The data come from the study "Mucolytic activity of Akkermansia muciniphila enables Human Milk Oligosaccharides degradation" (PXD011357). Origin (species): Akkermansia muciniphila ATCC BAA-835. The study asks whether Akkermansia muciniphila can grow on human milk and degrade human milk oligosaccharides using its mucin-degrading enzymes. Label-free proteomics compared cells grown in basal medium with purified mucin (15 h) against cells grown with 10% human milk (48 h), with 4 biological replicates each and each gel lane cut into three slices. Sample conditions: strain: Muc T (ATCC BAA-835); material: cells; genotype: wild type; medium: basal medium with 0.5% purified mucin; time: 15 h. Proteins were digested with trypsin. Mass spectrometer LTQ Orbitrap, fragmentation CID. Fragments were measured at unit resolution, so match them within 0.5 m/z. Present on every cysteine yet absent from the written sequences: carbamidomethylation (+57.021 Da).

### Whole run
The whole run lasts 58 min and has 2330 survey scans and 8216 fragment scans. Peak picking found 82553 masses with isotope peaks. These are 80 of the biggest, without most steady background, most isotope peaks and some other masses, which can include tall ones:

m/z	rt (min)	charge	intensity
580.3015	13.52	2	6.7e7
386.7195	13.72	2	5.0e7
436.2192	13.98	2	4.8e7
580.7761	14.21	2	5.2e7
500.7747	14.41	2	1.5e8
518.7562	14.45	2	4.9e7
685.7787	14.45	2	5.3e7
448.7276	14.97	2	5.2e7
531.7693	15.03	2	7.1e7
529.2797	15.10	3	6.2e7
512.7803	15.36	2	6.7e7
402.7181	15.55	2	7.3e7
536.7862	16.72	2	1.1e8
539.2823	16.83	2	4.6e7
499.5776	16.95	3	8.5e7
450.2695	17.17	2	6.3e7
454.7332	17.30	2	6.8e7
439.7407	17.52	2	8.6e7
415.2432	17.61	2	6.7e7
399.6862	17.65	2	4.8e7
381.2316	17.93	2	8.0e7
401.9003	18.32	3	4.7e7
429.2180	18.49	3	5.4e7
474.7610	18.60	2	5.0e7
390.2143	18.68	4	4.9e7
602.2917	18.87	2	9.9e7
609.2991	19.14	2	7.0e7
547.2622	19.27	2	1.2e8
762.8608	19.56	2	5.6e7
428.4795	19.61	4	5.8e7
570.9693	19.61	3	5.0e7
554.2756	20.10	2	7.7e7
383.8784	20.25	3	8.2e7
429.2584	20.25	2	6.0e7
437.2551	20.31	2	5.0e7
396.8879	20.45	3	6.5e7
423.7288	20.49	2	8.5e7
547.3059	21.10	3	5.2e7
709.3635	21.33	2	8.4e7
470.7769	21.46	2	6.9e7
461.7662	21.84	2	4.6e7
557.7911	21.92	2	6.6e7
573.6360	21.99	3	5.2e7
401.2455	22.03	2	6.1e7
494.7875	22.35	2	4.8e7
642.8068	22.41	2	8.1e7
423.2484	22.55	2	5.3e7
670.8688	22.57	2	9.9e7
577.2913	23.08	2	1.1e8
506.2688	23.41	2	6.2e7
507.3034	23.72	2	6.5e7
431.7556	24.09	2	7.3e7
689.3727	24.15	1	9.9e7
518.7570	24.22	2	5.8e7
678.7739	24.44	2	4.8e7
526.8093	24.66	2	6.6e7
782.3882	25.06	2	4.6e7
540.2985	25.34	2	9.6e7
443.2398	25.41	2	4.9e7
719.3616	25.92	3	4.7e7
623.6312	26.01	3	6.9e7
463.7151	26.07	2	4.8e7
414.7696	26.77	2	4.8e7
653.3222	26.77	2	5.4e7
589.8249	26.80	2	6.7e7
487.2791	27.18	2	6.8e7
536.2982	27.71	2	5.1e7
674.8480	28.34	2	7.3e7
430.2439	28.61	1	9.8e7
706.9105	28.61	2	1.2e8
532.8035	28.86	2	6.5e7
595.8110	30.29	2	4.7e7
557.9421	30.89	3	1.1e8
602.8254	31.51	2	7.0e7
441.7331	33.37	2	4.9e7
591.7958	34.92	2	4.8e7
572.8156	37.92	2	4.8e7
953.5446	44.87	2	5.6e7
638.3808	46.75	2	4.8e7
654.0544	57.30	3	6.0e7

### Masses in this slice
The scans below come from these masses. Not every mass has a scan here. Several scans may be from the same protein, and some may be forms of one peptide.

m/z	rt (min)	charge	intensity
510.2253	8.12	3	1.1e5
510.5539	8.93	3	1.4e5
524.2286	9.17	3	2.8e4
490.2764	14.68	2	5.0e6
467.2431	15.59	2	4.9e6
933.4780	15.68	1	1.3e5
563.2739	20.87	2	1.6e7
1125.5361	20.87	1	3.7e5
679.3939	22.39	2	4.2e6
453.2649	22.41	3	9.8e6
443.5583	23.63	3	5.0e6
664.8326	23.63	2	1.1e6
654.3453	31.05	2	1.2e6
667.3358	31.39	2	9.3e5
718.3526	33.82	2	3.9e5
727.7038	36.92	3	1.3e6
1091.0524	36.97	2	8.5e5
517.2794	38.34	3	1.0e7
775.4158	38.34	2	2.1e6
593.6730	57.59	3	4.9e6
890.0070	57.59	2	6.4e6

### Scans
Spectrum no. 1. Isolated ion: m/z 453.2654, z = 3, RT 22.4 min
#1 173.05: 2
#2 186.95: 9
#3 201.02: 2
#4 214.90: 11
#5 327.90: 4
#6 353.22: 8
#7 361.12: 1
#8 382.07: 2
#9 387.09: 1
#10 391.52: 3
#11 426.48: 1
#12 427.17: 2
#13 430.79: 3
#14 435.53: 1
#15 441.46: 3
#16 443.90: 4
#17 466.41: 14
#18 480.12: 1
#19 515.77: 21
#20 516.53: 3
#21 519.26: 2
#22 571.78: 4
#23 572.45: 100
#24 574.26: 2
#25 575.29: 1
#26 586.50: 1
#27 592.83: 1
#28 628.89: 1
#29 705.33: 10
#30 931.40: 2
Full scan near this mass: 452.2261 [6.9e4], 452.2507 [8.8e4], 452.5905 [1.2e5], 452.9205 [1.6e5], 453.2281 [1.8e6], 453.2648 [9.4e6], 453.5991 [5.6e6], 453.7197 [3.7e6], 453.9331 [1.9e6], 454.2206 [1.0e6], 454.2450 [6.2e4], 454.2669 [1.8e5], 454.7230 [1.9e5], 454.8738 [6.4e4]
Fragment matches: 430.79 is y8 2+, 931.40 is y9, 466.41 is y9 2+, 515.77 is y10 2+, 572.45 is y11 2+, 214.90 is b2, 327.90 is b3, 427.17 is b4, 186.95 is a2
Proposed sequence: TLLVASENGLGKR (prob. 99%)
Protein: DNA topoisomerase (ATP-hydrolyzing) (Amuc_1286, B2URM6)

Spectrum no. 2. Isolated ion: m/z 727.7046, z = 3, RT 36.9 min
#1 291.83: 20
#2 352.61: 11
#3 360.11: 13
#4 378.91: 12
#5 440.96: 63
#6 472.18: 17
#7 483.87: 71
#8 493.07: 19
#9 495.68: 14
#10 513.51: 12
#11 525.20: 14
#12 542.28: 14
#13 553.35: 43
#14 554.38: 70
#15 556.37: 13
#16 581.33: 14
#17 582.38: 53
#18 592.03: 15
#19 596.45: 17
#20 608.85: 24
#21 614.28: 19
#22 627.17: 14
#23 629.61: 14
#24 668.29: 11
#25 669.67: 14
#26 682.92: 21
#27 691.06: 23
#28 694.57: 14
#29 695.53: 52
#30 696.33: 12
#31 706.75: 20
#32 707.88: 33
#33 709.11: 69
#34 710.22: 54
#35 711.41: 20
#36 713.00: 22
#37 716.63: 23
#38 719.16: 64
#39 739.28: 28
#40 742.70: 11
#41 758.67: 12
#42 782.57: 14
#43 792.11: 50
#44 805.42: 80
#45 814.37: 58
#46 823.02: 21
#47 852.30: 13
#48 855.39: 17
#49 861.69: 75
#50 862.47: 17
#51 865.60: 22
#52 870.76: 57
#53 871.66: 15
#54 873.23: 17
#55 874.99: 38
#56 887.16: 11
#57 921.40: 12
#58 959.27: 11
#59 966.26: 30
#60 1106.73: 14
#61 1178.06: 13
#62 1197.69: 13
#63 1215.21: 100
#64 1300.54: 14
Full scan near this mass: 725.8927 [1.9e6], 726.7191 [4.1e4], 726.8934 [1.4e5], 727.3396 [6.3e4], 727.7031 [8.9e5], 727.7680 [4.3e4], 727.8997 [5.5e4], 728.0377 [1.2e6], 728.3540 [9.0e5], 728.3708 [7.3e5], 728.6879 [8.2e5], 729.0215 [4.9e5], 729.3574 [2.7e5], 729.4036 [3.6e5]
Fragment matches: 582.38 is y6, 966.26 is y10, 483.87 is y10 2+, 814.37 is y17 2+, 870.76 is y18 2+, 440.96 is b4, 554.38 is b5, 739.28 is b7, 742.70 is b15 2+, 852.30 is y9-NH3
Proposed sequence: DILVIGQGNFGTPDGDPPAAAR (prob. 60%)
Protein: DNA topoisomerase (ATP-hydrolyzing) (Amuc_1286, B2URM6), if the peptide is right

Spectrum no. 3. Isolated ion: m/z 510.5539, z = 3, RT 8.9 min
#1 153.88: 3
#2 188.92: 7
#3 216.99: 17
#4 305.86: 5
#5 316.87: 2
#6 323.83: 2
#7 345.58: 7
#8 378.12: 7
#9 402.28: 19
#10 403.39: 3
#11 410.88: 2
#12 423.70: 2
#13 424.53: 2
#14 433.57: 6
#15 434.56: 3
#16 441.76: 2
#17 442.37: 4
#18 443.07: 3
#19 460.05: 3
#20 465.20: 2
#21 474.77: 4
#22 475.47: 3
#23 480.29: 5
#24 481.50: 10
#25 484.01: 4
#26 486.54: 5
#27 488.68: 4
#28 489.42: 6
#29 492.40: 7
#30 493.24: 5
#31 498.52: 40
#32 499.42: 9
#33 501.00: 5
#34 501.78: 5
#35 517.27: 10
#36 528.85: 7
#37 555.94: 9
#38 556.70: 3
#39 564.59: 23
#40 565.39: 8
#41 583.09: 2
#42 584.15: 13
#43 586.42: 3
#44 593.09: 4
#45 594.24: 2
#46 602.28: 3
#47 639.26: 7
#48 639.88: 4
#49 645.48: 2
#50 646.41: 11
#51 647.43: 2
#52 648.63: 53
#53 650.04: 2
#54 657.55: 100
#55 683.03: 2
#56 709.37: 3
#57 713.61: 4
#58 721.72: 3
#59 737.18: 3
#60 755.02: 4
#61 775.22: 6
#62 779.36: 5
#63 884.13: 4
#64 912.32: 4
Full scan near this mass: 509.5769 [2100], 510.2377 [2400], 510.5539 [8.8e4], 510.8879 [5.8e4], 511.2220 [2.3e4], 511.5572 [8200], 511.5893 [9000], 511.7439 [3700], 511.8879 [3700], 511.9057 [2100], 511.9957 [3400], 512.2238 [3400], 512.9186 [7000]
Fragment matches: 402.28 is y4, 517.27 is y5, 646.41 is y6, 528.85 is y10 2+, 657.55 is y12 2+, 216.99 is b2, 564.59 is b10 2+, 498.52 is b9-H2O 2+, 555.94 is b10-H2O 2+, 403.39 is y4 13C, 647.43 is y6 13C
Proposed sequence: SEEQHGSEEN(deam)GGIR (prob. 99%)
Protein: Pseudouridine synthase (Amuc_0242, B2UMD6)

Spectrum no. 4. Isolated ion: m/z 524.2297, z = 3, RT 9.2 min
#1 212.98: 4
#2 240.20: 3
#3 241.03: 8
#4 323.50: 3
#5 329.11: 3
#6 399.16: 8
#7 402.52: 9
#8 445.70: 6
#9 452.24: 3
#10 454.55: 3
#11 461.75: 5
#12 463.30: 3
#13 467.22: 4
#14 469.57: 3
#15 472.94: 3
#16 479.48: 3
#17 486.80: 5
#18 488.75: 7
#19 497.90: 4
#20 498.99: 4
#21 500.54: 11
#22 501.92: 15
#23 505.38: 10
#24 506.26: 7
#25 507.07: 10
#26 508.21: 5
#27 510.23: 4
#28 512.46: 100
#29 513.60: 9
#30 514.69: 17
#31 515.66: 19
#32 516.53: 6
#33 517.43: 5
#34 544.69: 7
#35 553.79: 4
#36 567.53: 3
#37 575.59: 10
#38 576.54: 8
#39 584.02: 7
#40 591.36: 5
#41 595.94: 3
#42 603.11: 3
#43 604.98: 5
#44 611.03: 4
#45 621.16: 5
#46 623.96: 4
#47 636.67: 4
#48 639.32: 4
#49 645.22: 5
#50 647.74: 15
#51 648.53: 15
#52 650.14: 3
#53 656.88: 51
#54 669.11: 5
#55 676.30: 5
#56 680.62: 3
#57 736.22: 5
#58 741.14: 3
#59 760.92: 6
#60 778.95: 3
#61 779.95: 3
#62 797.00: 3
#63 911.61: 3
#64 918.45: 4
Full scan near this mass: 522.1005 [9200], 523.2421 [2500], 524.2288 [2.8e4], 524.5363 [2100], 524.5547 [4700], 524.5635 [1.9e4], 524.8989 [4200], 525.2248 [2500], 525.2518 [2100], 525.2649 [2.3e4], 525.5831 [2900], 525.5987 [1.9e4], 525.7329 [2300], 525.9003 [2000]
Fragment matches: 402.52 is y4, 656.88 is y12 2+
Proposed sequence: (ac)-SEEQHGSEENGGIR (prob. 90%)
Protein: Pseudouridine synthase (Amuc_0242, B2UMD6)

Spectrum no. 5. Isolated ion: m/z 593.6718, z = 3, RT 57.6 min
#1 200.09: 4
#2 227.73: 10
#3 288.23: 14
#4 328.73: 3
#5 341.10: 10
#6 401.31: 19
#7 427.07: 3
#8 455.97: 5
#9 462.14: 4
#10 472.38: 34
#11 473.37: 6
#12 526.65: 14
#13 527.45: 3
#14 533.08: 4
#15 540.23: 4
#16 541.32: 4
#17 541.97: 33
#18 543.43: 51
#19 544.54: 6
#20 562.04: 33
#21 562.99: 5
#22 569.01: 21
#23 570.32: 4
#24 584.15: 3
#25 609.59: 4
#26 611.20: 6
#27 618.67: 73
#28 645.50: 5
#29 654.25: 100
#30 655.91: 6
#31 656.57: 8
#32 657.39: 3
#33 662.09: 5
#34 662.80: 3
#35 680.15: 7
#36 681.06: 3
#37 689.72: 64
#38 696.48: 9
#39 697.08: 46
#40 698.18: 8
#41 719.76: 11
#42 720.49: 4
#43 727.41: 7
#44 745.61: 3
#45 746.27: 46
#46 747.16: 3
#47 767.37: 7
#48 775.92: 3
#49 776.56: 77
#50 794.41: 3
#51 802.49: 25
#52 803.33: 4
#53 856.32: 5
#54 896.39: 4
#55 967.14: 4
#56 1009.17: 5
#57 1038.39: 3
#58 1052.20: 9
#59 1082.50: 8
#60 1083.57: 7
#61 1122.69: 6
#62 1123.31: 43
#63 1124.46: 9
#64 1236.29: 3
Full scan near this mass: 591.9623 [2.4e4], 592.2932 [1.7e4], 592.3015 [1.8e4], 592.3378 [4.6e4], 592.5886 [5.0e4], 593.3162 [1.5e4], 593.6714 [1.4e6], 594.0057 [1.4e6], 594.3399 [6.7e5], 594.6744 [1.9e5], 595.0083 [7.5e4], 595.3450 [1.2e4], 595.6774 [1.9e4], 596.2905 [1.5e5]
Fragment matches: 288.23 is y2, 401.31 is y3, 472.38 is y4, 543.43 is y5, 328.73 is y6 2+, 727.41 is y7, 856.32 is y8, 1082.50 is y10, 541.97 is y10 2+, 719.76 is y13 2+, 776.56 is y14 2+, 341.10 is b3, 569.01 is b5, 697.08 is b6, 794.41 is b7, 462.14 is b8 2+, 1052.20 is b9, 526.65 is b9 2+, 1123.31 is b10, 562.04 is b10 2+, 618.67 is b11 2+, 654.25 is b12 2+, 689.72 is b13 2+, 746.27 is b14 2+, 200.09 is a2, 473.37 is y4 13C, 544.54 is y5 13C, 698.18 is b6 13C, 1124.46 is b10 13C
Proposed sequence: NLLDLQPEEAIAAILR (prob. 99%)
Protein: DNA topoisomerase (ATP-hydrolyzing) (Amuc_1286, B2URM6)

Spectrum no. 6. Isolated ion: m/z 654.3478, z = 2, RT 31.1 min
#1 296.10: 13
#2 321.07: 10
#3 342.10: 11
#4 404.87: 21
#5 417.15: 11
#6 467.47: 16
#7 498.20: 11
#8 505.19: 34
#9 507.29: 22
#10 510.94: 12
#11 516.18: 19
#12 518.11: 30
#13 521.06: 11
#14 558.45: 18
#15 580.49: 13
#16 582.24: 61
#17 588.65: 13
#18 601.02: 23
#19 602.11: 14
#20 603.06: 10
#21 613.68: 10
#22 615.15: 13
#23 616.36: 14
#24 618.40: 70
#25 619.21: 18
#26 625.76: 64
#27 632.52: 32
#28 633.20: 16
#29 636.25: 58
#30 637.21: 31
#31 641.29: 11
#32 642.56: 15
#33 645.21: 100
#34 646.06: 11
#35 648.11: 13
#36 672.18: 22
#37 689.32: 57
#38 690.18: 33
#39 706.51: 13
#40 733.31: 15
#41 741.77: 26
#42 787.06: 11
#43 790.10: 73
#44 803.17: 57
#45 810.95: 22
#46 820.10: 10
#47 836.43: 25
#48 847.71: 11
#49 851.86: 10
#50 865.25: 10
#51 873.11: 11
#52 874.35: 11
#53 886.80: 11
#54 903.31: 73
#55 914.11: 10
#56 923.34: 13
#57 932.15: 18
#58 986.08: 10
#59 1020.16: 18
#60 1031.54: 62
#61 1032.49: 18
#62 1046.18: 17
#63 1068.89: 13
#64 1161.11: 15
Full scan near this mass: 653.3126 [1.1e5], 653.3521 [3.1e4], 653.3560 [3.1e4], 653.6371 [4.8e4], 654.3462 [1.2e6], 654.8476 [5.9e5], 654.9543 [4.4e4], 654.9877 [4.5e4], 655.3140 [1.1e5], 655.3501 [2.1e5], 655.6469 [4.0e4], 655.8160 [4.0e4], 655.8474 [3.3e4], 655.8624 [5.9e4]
Fragment matches: 505.19 is y4, 618.40 is y5, 689.32 is y6, 790.10 is y7, 903.31 is y8, 1031.54 is y9, 516.18 is y9 2+, 404.87 is b3, 518.11 is b4, 803.17 is b7, 672.18 is b6-H2O or y6-NH3, 645.21 is p-H2O 2+, 1032.49 is y9 13C
Proposed sequence: LYQLTALENDK (prob. 99%)
Protein: DNA topoisomerase (ATP-hydrolyzing) (Amuc_1286, B2URM6)

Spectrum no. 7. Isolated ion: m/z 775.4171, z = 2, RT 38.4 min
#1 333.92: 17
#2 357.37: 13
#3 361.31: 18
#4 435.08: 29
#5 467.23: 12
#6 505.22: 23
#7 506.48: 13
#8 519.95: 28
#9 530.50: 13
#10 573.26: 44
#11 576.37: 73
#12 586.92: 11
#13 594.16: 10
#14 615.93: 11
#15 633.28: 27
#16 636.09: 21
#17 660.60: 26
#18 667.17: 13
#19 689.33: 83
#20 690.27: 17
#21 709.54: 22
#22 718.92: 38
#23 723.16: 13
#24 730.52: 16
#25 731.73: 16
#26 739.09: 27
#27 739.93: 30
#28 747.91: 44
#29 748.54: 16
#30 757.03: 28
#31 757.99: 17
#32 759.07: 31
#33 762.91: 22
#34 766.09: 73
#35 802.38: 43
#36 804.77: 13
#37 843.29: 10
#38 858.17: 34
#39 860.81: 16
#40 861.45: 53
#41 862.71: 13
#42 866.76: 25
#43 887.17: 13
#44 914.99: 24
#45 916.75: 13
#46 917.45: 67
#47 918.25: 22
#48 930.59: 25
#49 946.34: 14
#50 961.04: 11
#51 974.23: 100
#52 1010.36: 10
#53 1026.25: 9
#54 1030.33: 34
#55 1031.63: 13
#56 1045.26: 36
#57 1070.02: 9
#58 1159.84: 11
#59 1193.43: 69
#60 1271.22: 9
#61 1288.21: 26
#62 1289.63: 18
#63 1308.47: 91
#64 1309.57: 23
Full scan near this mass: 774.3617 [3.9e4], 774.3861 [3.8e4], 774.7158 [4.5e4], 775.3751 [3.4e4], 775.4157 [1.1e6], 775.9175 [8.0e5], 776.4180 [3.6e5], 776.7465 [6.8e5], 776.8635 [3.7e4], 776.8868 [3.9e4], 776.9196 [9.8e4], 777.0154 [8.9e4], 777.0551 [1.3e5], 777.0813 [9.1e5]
Fragment matches: 505.22 is y4, 576.37 is y5, 689.33 is y6, 802.38 is y7, 917.45 is y8, 1030.33 is y9, 1193.43 is y10, 1308.47 is y11, 718.92 is y12 2+, 519.95 is b4, 633.28 is b5, 861.45 is b7, 974.23 is b8, 1045.26 is b9, 843.29 is b7-H2O, 766.09 is p-H2O 2+, 690.27 is y6 13C, 1309.57 is y11 13C
Proposed sequence: IKDYLDILANESR (prob. 99%)
Protein: DNA topoisomerase (ATP-hydrolyzing) (Amuc_1286, B2URM6)

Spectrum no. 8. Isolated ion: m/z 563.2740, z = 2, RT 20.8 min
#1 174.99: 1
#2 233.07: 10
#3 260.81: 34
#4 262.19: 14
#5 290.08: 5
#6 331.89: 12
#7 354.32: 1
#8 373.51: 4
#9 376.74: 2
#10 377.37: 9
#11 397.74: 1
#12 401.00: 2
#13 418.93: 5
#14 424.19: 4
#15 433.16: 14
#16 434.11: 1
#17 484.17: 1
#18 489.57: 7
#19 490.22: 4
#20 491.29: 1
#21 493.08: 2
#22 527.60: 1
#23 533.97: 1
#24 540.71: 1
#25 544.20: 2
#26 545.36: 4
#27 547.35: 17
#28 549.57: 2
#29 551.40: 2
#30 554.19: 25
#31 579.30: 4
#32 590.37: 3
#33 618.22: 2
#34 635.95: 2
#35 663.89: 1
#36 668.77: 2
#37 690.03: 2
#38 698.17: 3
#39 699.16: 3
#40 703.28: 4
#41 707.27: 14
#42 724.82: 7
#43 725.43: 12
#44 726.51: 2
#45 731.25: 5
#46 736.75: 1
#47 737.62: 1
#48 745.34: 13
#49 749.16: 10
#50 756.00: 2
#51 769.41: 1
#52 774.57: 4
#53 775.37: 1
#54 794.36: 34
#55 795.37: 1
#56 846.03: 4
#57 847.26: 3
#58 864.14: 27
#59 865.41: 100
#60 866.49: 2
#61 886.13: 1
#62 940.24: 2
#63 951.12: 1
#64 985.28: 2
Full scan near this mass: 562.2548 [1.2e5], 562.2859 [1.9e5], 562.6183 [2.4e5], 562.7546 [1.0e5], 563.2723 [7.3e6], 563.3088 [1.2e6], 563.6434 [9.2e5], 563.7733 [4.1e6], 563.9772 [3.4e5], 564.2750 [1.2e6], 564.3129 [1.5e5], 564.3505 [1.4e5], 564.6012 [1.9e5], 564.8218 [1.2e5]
Fragment matches: 262.19 is y2, 377.37 is y3, 490.22 is y4, 547.35 is y5, 707.27 is y6, 794.36 is y7, 865.41 is y8, 433.16 is y8 2+, 260.81 is b2, 331.89 is b3, 579.30 is b5, 749.16 is b7, 864.14 is b8, 618.22 is b6-H2O, 731.25 is b7-H2O, 233.07 is a2, 554.19 is p-H2O 2+, 491.29 is y4 13C, 795.37 is y7 13C, 866.49 is y8 13C
Proposed sequence: FLASCGIDSR (prob. 99%)
Protein: Pseudouridine synthase (Amuc_0242, B2UMD6)

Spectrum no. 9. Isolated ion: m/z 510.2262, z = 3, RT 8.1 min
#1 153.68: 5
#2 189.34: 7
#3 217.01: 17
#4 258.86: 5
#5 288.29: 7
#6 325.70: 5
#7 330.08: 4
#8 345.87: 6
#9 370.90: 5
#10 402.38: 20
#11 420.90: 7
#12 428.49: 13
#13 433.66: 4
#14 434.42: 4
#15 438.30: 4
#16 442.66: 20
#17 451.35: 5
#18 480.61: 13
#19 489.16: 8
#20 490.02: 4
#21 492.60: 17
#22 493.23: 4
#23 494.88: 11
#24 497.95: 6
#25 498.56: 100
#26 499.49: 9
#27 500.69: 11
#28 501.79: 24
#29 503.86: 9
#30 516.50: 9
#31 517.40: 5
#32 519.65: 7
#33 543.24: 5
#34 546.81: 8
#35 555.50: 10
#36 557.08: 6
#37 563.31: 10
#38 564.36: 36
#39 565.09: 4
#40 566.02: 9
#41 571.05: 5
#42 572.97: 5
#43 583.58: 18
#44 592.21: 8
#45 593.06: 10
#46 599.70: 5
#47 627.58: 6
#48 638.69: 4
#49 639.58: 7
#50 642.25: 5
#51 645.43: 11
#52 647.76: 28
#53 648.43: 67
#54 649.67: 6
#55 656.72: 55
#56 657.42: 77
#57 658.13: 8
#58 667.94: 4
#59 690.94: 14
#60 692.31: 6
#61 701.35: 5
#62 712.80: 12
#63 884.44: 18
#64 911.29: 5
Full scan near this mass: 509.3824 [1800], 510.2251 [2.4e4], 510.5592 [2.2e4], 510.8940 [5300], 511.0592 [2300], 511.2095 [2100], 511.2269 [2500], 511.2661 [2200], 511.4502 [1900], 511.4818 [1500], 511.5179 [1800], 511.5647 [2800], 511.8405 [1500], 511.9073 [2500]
Against scan 3, the neutral mass is about 0.98 Da lighter. Shared peaks include that scan's b2, b10 2+ and y4.
Fragment matches: 288.29 is y2, 402.38 is y4, 516.50 is y5, 645.43 is y6, 592.21 is y11 2+, 656.72 is y12 2+, 217.01 is b2, 884.44 is b8, 442.66 is b8 2+, 564.36 is b10 2+, 555.50 is b10-H2O 2+, 498.56 is b9-H2O 2+ or y5-H2O
Proposed sequence: SEEQHGSEENGGIR (prob. 99%)
Protein: Pseudouridine synthase (Amuc_0242, B2UMD6)

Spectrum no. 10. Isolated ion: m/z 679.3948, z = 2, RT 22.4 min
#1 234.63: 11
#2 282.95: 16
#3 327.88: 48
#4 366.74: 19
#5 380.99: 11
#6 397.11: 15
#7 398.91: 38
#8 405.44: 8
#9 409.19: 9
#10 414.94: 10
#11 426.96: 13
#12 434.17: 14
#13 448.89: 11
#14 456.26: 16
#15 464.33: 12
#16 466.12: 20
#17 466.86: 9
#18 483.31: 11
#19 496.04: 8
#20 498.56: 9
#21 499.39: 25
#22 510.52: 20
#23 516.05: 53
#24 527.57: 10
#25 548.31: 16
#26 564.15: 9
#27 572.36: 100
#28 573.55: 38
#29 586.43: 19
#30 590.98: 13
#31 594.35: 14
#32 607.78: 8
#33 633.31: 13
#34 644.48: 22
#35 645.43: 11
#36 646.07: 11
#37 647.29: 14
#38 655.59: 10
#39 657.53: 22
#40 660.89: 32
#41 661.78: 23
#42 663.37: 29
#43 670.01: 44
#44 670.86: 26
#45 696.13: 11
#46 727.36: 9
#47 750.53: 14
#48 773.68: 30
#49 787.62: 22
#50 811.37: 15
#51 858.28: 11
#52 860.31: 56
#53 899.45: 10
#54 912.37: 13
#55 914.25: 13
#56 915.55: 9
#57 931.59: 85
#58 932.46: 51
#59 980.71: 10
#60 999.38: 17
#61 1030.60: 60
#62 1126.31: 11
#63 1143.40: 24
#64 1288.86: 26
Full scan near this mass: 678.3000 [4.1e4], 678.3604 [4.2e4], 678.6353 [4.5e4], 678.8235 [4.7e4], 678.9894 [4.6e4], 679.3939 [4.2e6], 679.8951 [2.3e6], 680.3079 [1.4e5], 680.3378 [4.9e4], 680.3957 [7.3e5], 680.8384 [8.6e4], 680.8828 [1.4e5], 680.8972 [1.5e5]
Same neutral mass as scan 1, at another charge and at about the same time. The peaks in common include that scan's y9, y10 2+ and y11 2+.
Fragment matches: 644.48 is y6, 773.68 is y7, 860.31 is y8, 931.59 is y9, 1030.60 is y10, 516.05 is y10 2+, 572.36 is y11 2+, 498.56 is b5, 456.26 is y4-NH3, 409.19 is b4-H2O, 811.37 is b8-NH3, 980.71 is b10-H2O, 670.01 is p-H2O 2+, 645.43 is y6 13C, 932.46 is y9 13C
Proposed sequence: TLLVASENGLGKR (prob. 99%)
Protein: DNA topoisomerase (ATP-hydrolyzing) (Amuc_1286, B2URM6)

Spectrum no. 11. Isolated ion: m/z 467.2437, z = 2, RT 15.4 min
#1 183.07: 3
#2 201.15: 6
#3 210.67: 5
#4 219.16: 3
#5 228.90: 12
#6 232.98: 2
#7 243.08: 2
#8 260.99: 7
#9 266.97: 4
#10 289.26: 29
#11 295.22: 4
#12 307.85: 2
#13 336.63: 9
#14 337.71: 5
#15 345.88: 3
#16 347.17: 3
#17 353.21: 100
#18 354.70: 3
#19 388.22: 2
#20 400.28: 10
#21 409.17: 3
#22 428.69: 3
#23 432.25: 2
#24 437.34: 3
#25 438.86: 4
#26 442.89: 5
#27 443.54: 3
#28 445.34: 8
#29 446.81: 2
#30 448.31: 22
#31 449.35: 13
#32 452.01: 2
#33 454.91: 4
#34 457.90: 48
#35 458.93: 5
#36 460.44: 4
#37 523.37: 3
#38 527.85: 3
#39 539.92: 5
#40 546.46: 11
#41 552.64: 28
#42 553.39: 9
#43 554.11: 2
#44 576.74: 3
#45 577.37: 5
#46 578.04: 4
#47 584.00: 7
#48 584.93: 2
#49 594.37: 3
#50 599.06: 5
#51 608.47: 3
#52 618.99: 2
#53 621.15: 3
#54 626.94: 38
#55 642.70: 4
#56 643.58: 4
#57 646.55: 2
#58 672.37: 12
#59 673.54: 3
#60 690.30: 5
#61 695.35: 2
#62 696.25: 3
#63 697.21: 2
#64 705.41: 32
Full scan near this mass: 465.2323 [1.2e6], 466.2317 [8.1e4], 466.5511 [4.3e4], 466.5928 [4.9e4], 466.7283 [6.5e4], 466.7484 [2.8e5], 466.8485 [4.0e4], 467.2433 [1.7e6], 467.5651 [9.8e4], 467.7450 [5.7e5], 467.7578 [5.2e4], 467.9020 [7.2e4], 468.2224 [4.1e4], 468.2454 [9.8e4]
Fragment matches: 289.26 is y2, 388.22 is y3, 445.34 is y4, 608.47 is y5, 705.41 is y6, 353.21 is y6 2+, 546.46 is b5, 201.15 is a2, 457.90 is p-H2O 2+
Proposed sequence: EVPYGVNR (prob. 95%)
Protein: DNA topoisomerase (ATP-hydrolyzing) (Amuc_1286, B2URM6)

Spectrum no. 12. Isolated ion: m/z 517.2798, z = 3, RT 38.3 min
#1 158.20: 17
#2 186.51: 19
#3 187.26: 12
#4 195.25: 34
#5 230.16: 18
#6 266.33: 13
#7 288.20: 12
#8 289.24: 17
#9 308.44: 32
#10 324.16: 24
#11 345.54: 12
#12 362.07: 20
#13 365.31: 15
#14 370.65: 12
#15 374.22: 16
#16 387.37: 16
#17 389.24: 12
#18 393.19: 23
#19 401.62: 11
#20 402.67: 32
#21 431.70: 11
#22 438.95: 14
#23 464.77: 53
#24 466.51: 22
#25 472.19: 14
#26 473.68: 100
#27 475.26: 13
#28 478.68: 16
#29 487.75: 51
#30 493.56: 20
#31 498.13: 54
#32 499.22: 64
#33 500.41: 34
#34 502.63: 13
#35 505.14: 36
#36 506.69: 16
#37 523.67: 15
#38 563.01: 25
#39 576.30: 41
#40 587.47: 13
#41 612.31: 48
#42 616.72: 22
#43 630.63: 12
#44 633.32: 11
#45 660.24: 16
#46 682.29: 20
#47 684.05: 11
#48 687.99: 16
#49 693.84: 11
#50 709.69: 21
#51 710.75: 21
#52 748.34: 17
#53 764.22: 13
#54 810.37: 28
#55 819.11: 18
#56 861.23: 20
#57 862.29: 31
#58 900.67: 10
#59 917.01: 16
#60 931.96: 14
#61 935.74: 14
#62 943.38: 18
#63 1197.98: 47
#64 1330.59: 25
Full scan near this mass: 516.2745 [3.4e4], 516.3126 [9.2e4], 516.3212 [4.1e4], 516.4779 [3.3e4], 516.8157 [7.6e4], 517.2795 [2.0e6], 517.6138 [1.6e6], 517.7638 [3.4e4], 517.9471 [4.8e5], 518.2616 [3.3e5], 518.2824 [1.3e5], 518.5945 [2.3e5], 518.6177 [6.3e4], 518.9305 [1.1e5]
The same neutral mass as scan 7, in a different charge state and at about the same time. Recurring here: scan 7's b5, y4 and y5.
Fragment matches: 505.14 is y4, 576.30 is y5, 345.54 is y6 2+, 401.62 is y7 2+, 633.32 is b5, 748.34 is b6, 431.70 is b7 2+, 487.75 is b8 2+, 523.67 is b9 2+
Proposed sequence: IKDYLDILANESR (prob. 98%)
Protein: DNA topoisomerase (ATP-hydrolyzing) (Amuc_1286, B2URM6)

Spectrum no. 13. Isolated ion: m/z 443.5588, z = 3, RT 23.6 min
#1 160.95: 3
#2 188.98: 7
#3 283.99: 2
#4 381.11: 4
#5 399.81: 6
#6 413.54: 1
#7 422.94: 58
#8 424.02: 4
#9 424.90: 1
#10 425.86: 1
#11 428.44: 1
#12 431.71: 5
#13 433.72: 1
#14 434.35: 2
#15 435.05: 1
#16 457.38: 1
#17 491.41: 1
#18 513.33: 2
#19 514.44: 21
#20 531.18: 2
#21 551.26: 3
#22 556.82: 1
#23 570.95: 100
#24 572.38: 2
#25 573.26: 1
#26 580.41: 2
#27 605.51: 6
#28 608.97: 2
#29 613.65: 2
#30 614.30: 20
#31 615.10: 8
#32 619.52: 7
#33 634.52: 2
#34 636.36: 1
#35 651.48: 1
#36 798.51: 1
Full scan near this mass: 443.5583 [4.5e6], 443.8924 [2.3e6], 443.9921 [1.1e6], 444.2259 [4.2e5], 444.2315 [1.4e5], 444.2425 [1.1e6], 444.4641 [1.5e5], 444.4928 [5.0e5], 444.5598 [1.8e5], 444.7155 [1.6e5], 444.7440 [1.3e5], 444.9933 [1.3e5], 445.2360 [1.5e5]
Fragment matches: 399.81 is y6 2+, 514.44 is y8 2+, 570.95 is y9 2+, 381.11 is y9 3+, 614.30 is y10 2+, 188.98 is b2, 605.51 is y10-H2O 2+, 513.33 is b5-H2O, 422.94 is b8-H2O 2+, 160.95 is a2
Proposed sequence: TSLNDFANYRK (prob. 99%)
Protein: DNA topoisomerase (ATP-hydrolyzing) (Amuc_1286, B2URM6)

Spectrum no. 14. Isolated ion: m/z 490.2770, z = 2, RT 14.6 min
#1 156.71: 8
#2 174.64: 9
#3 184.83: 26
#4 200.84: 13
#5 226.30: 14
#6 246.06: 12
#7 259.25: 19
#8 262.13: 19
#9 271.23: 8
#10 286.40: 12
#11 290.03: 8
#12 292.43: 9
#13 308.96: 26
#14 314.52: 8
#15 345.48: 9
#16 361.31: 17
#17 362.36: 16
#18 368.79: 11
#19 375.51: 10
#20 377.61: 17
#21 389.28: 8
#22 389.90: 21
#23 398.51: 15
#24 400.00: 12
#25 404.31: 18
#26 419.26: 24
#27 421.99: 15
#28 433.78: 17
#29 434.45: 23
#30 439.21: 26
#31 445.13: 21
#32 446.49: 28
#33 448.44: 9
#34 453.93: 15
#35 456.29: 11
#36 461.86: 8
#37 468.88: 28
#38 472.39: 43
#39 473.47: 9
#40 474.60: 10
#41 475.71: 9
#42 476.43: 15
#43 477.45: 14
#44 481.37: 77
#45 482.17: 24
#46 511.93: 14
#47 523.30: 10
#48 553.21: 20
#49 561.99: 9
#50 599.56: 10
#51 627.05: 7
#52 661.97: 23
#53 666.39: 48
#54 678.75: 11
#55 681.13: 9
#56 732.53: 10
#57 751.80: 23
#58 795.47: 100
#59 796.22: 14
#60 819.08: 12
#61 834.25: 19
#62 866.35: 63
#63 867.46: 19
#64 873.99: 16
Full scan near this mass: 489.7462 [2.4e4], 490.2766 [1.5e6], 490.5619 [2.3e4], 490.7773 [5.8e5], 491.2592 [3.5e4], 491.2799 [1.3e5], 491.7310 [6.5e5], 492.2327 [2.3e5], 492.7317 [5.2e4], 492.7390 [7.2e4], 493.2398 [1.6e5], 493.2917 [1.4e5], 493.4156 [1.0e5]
Fragment matches: 262.13 is y2, 553.21 is y4, 666.39 is y5, 795.47 is y6, 866.35 is y7, 433.78 is y7 2+, 481.37 is p-H2O 2+, 867.46 is y7 13C
Proposed sequence: IAELYKDK (prob. 99%)
Protein: DNA topoisomerase (ATP-hydrolyzing) (Amuc_1286, B2URM6)

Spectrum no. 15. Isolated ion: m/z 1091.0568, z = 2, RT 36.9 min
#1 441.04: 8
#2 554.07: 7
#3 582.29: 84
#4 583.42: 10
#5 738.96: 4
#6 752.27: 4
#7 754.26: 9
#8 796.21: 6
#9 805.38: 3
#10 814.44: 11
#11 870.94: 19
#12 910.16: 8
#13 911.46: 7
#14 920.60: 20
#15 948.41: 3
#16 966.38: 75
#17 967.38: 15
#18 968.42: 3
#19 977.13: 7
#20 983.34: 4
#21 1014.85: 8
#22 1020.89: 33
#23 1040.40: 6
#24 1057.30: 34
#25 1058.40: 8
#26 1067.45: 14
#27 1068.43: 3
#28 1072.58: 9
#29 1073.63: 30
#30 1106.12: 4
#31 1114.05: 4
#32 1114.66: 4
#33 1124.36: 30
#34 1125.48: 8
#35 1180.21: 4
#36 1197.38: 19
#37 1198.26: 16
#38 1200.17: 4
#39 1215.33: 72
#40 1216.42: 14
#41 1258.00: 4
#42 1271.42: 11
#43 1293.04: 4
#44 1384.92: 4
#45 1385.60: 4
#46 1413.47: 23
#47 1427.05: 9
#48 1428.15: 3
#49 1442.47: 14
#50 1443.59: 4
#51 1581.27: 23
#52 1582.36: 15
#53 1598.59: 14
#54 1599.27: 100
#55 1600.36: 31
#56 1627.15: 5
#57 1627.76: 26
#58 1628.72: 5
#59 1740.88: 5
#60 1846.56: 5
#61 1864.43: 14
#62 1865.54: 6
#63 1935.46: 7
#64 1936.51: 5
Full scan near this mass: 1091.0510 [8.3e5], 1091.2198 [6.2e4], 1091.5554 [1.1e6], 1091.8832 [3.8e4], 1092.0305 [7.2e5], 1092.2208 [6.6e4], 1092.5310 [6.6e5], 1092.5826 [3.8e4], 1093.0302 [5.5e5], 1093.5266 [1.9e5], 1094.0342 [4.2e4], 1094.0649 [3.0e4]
Fragment matches: 582.29 is y6, 754.26 is y8, 966.38 is y10, 1067.45 is y11, 1124.36 is y12, 1271.42 is y13, 1385.60 is y14, 1442.47 is y15, 1627.76 is y17, 814.44 is y17 2+, 870.94 is y18 2+, 920.60 is y19 2+, 977.13 is y20 2+, 441.04 is b4, 554.07 is b5, 796.21 is b8, 910.16 is b9, 1057.30 is b10, 1114.66 is b11, 1215.33 is b12, 948.41 is y10-H2O, 805.38 is y17-H2O 2+, 911.46 is y19-H2O 2+, 1040.40 is b10-NH3, 1197.38 is b12-H2O, 1846.56 is b19-H2O, 583.42 is y6 13C, 967.38 is y10 13C, 1058.40 is b10 13C, 1068.43 is y11 13C, 1125.48 is y12 13C, 1198.26 is b12-H2O 13C, 1216.42 is b12 13C, 1443.59 is y15 13C, 1628.72 is y17 13C
Proposed sequence: DILVIGQGNFGTPDGDPPAAAR (prob. 99%)
Protein: DNA topoisomerase (ATP-hydrolyzing) (Amuc_1286, B2URM6)

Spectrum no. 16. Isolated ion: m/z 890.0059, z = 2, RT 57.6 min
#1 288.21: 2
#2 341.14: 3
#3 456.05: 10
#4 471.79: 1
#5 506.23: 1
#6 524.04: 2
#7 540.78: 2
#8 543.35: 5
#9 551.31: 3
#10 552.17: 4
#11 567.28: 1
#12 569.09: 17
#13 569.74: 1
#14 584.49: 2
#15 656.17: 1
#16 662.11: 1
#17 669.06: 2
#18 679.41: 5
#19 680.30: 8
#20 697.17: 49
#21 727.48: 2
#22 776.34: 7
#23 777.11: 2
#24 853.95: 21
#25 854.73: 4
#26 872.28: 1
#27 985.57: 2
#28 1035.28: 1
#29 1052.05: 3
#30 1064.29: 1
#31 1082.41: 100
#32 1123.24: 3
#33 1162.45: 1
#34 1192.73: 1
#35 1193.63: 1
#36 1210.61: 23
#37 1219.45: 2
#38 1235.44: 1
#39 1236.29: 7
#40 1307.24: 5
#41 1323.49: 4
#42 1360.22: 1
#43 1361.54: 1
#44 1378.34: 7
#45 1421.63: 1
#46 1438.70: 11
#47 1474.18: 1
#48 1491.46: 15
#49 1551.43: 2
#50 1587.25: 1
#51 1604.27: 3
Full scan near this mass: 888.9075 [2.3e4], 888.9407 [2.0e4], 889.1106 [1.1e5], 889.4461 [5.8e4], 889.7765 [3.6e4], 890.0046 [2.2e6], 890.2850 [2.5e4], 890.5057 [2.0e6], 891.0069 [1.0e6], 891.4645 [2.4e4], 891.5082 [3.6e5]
Same neutral mass as scan 5, in a different charge state and at about the same time. The peaks in common include scan 5's b3, b5, b6, b10, y5 and y10.
Fragment matches: 543.35 is y5, 985.57 is y9, 1082.41 is y10, 1210.61 is y11, 1323.49 is y12, 1438.70 is y13, 341.14 is b3, 456.05 is b4, 569.09 is b5, 697.17 is b6, 1123.24 is b10, 1236.29 is b11, 1307.24 is b12, 1378.34 is b13, 1491.46 is b14, 551.31 is b5-H2O, 552.17 is b5-NH3, 679.41 is b6-H2O, 680.30 is b6-NH3
Proposed sequence: NLLDLQPEEAIAAILR (prob. 99%)
Protein: DNA topoisomerase (ATP-hydrolyzing) (Amuc_1286, B2URM6)

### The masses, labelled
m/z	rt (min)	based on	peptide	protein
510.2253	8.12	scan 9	SEEQHGSEENGGIR	Pseudouridine synthase (B2UMD6)
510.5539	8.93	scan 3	SEEQHGSEEN(deam)GGIR	Pseudouridine synthase (B2UMD6)
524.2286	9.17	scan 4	(ac)-SEEQHGSEENGGIR	Pseudouridine synthase (B2UMD6)
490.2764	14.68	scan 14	IAELYKDK	DNA topoisomerase (ATP-hydrolyzing) (B2URM6)
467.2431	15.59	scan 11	EVPYGVNR	DNA topoisomerase (ATP-hydrolyzing) (B2URM6)
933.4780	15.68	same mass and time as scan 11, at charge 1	EVPYGVNR	DNA topoisomerase (ATP-hydrolyzing) (B2URM6)
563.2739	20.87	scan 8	FLASCGIDSR	Pseudouridine synthase (B2UMD6)
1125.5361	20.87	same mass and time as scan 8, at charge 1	FLASCGIDSR	Pseudouridine synthase (B2UMD6)
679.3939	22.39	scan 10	TLLVASENGLGKR	DNA topoisomerase (ATP-hydrolyzing) (B2URM6)
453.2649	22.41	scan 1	TLLVASENGLGKR	DNA topoisomerase (ATP-hydrolyzing) (B2URM6)
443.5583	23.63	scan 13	TSLNDFANYRK	DNA topoisomerase (ATP-hydrolyzing) (B2URM6)
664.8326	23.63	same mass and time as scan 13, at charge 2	TSLNDFANYRK	DNA topoisomerase (ATP-hydrolyzing) (B2URM6)
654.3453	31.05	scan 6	LYQLTALENDK	DNA topoisomerase (ATP-hydrolyzing) (B2URM6)
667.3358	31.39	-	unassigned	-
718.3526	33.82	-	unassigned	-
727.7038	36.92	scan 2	DILVIGQGNFGTPDGDPPAAAR (uncertain)	DNA topoisomerase (ATP-hydrolyzing) (B2URM6), if the peptide is right
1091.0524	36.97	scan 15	DILVIGQGNFGTPDGDPPAAAR	DNA topoisomerase (ATP-hydrolyzing) (B2URM6)
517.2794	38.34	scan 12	IKDYLDILANESR	DNA topoisomerase (ATP-hydrolyzing) (B2URM6)
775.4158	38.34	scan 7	IKDYLDILANESR	DNA topoisomerase (ATP-hydrolyzing) (B2URM6)
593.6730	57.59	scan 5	NLLDLQPEEAIAAILR	DNA topoisomerase (ATP-hydrolyzing) (B2URM6)
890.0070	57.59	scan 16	NLLDLQPEEAIAAILR	DNA topoisomerase (ATP-hydrolyzing) (B2URM6)

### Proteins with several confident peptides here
- Scans 1, 5, 6, 7, 10, 11, 12, 13, 14, 15 and 16: 8 peptides of DNA topoisomerase (ATP-hydrolyzing) (Amuc_1286, B2URM6). These scans cover residues 98-119, 260-267, 274-281, 449-459, 471-483, 613-628, 661-671 and 746-758 of its 873 residues. Scan 2 may belong here too.
- Scans 3, 4, 8 and 9: 2 peptides of Pseudouridine synthase (Amuc_0242, B2UMD6). These scans cover residues 2-15 and 19-28 of its 467 residues.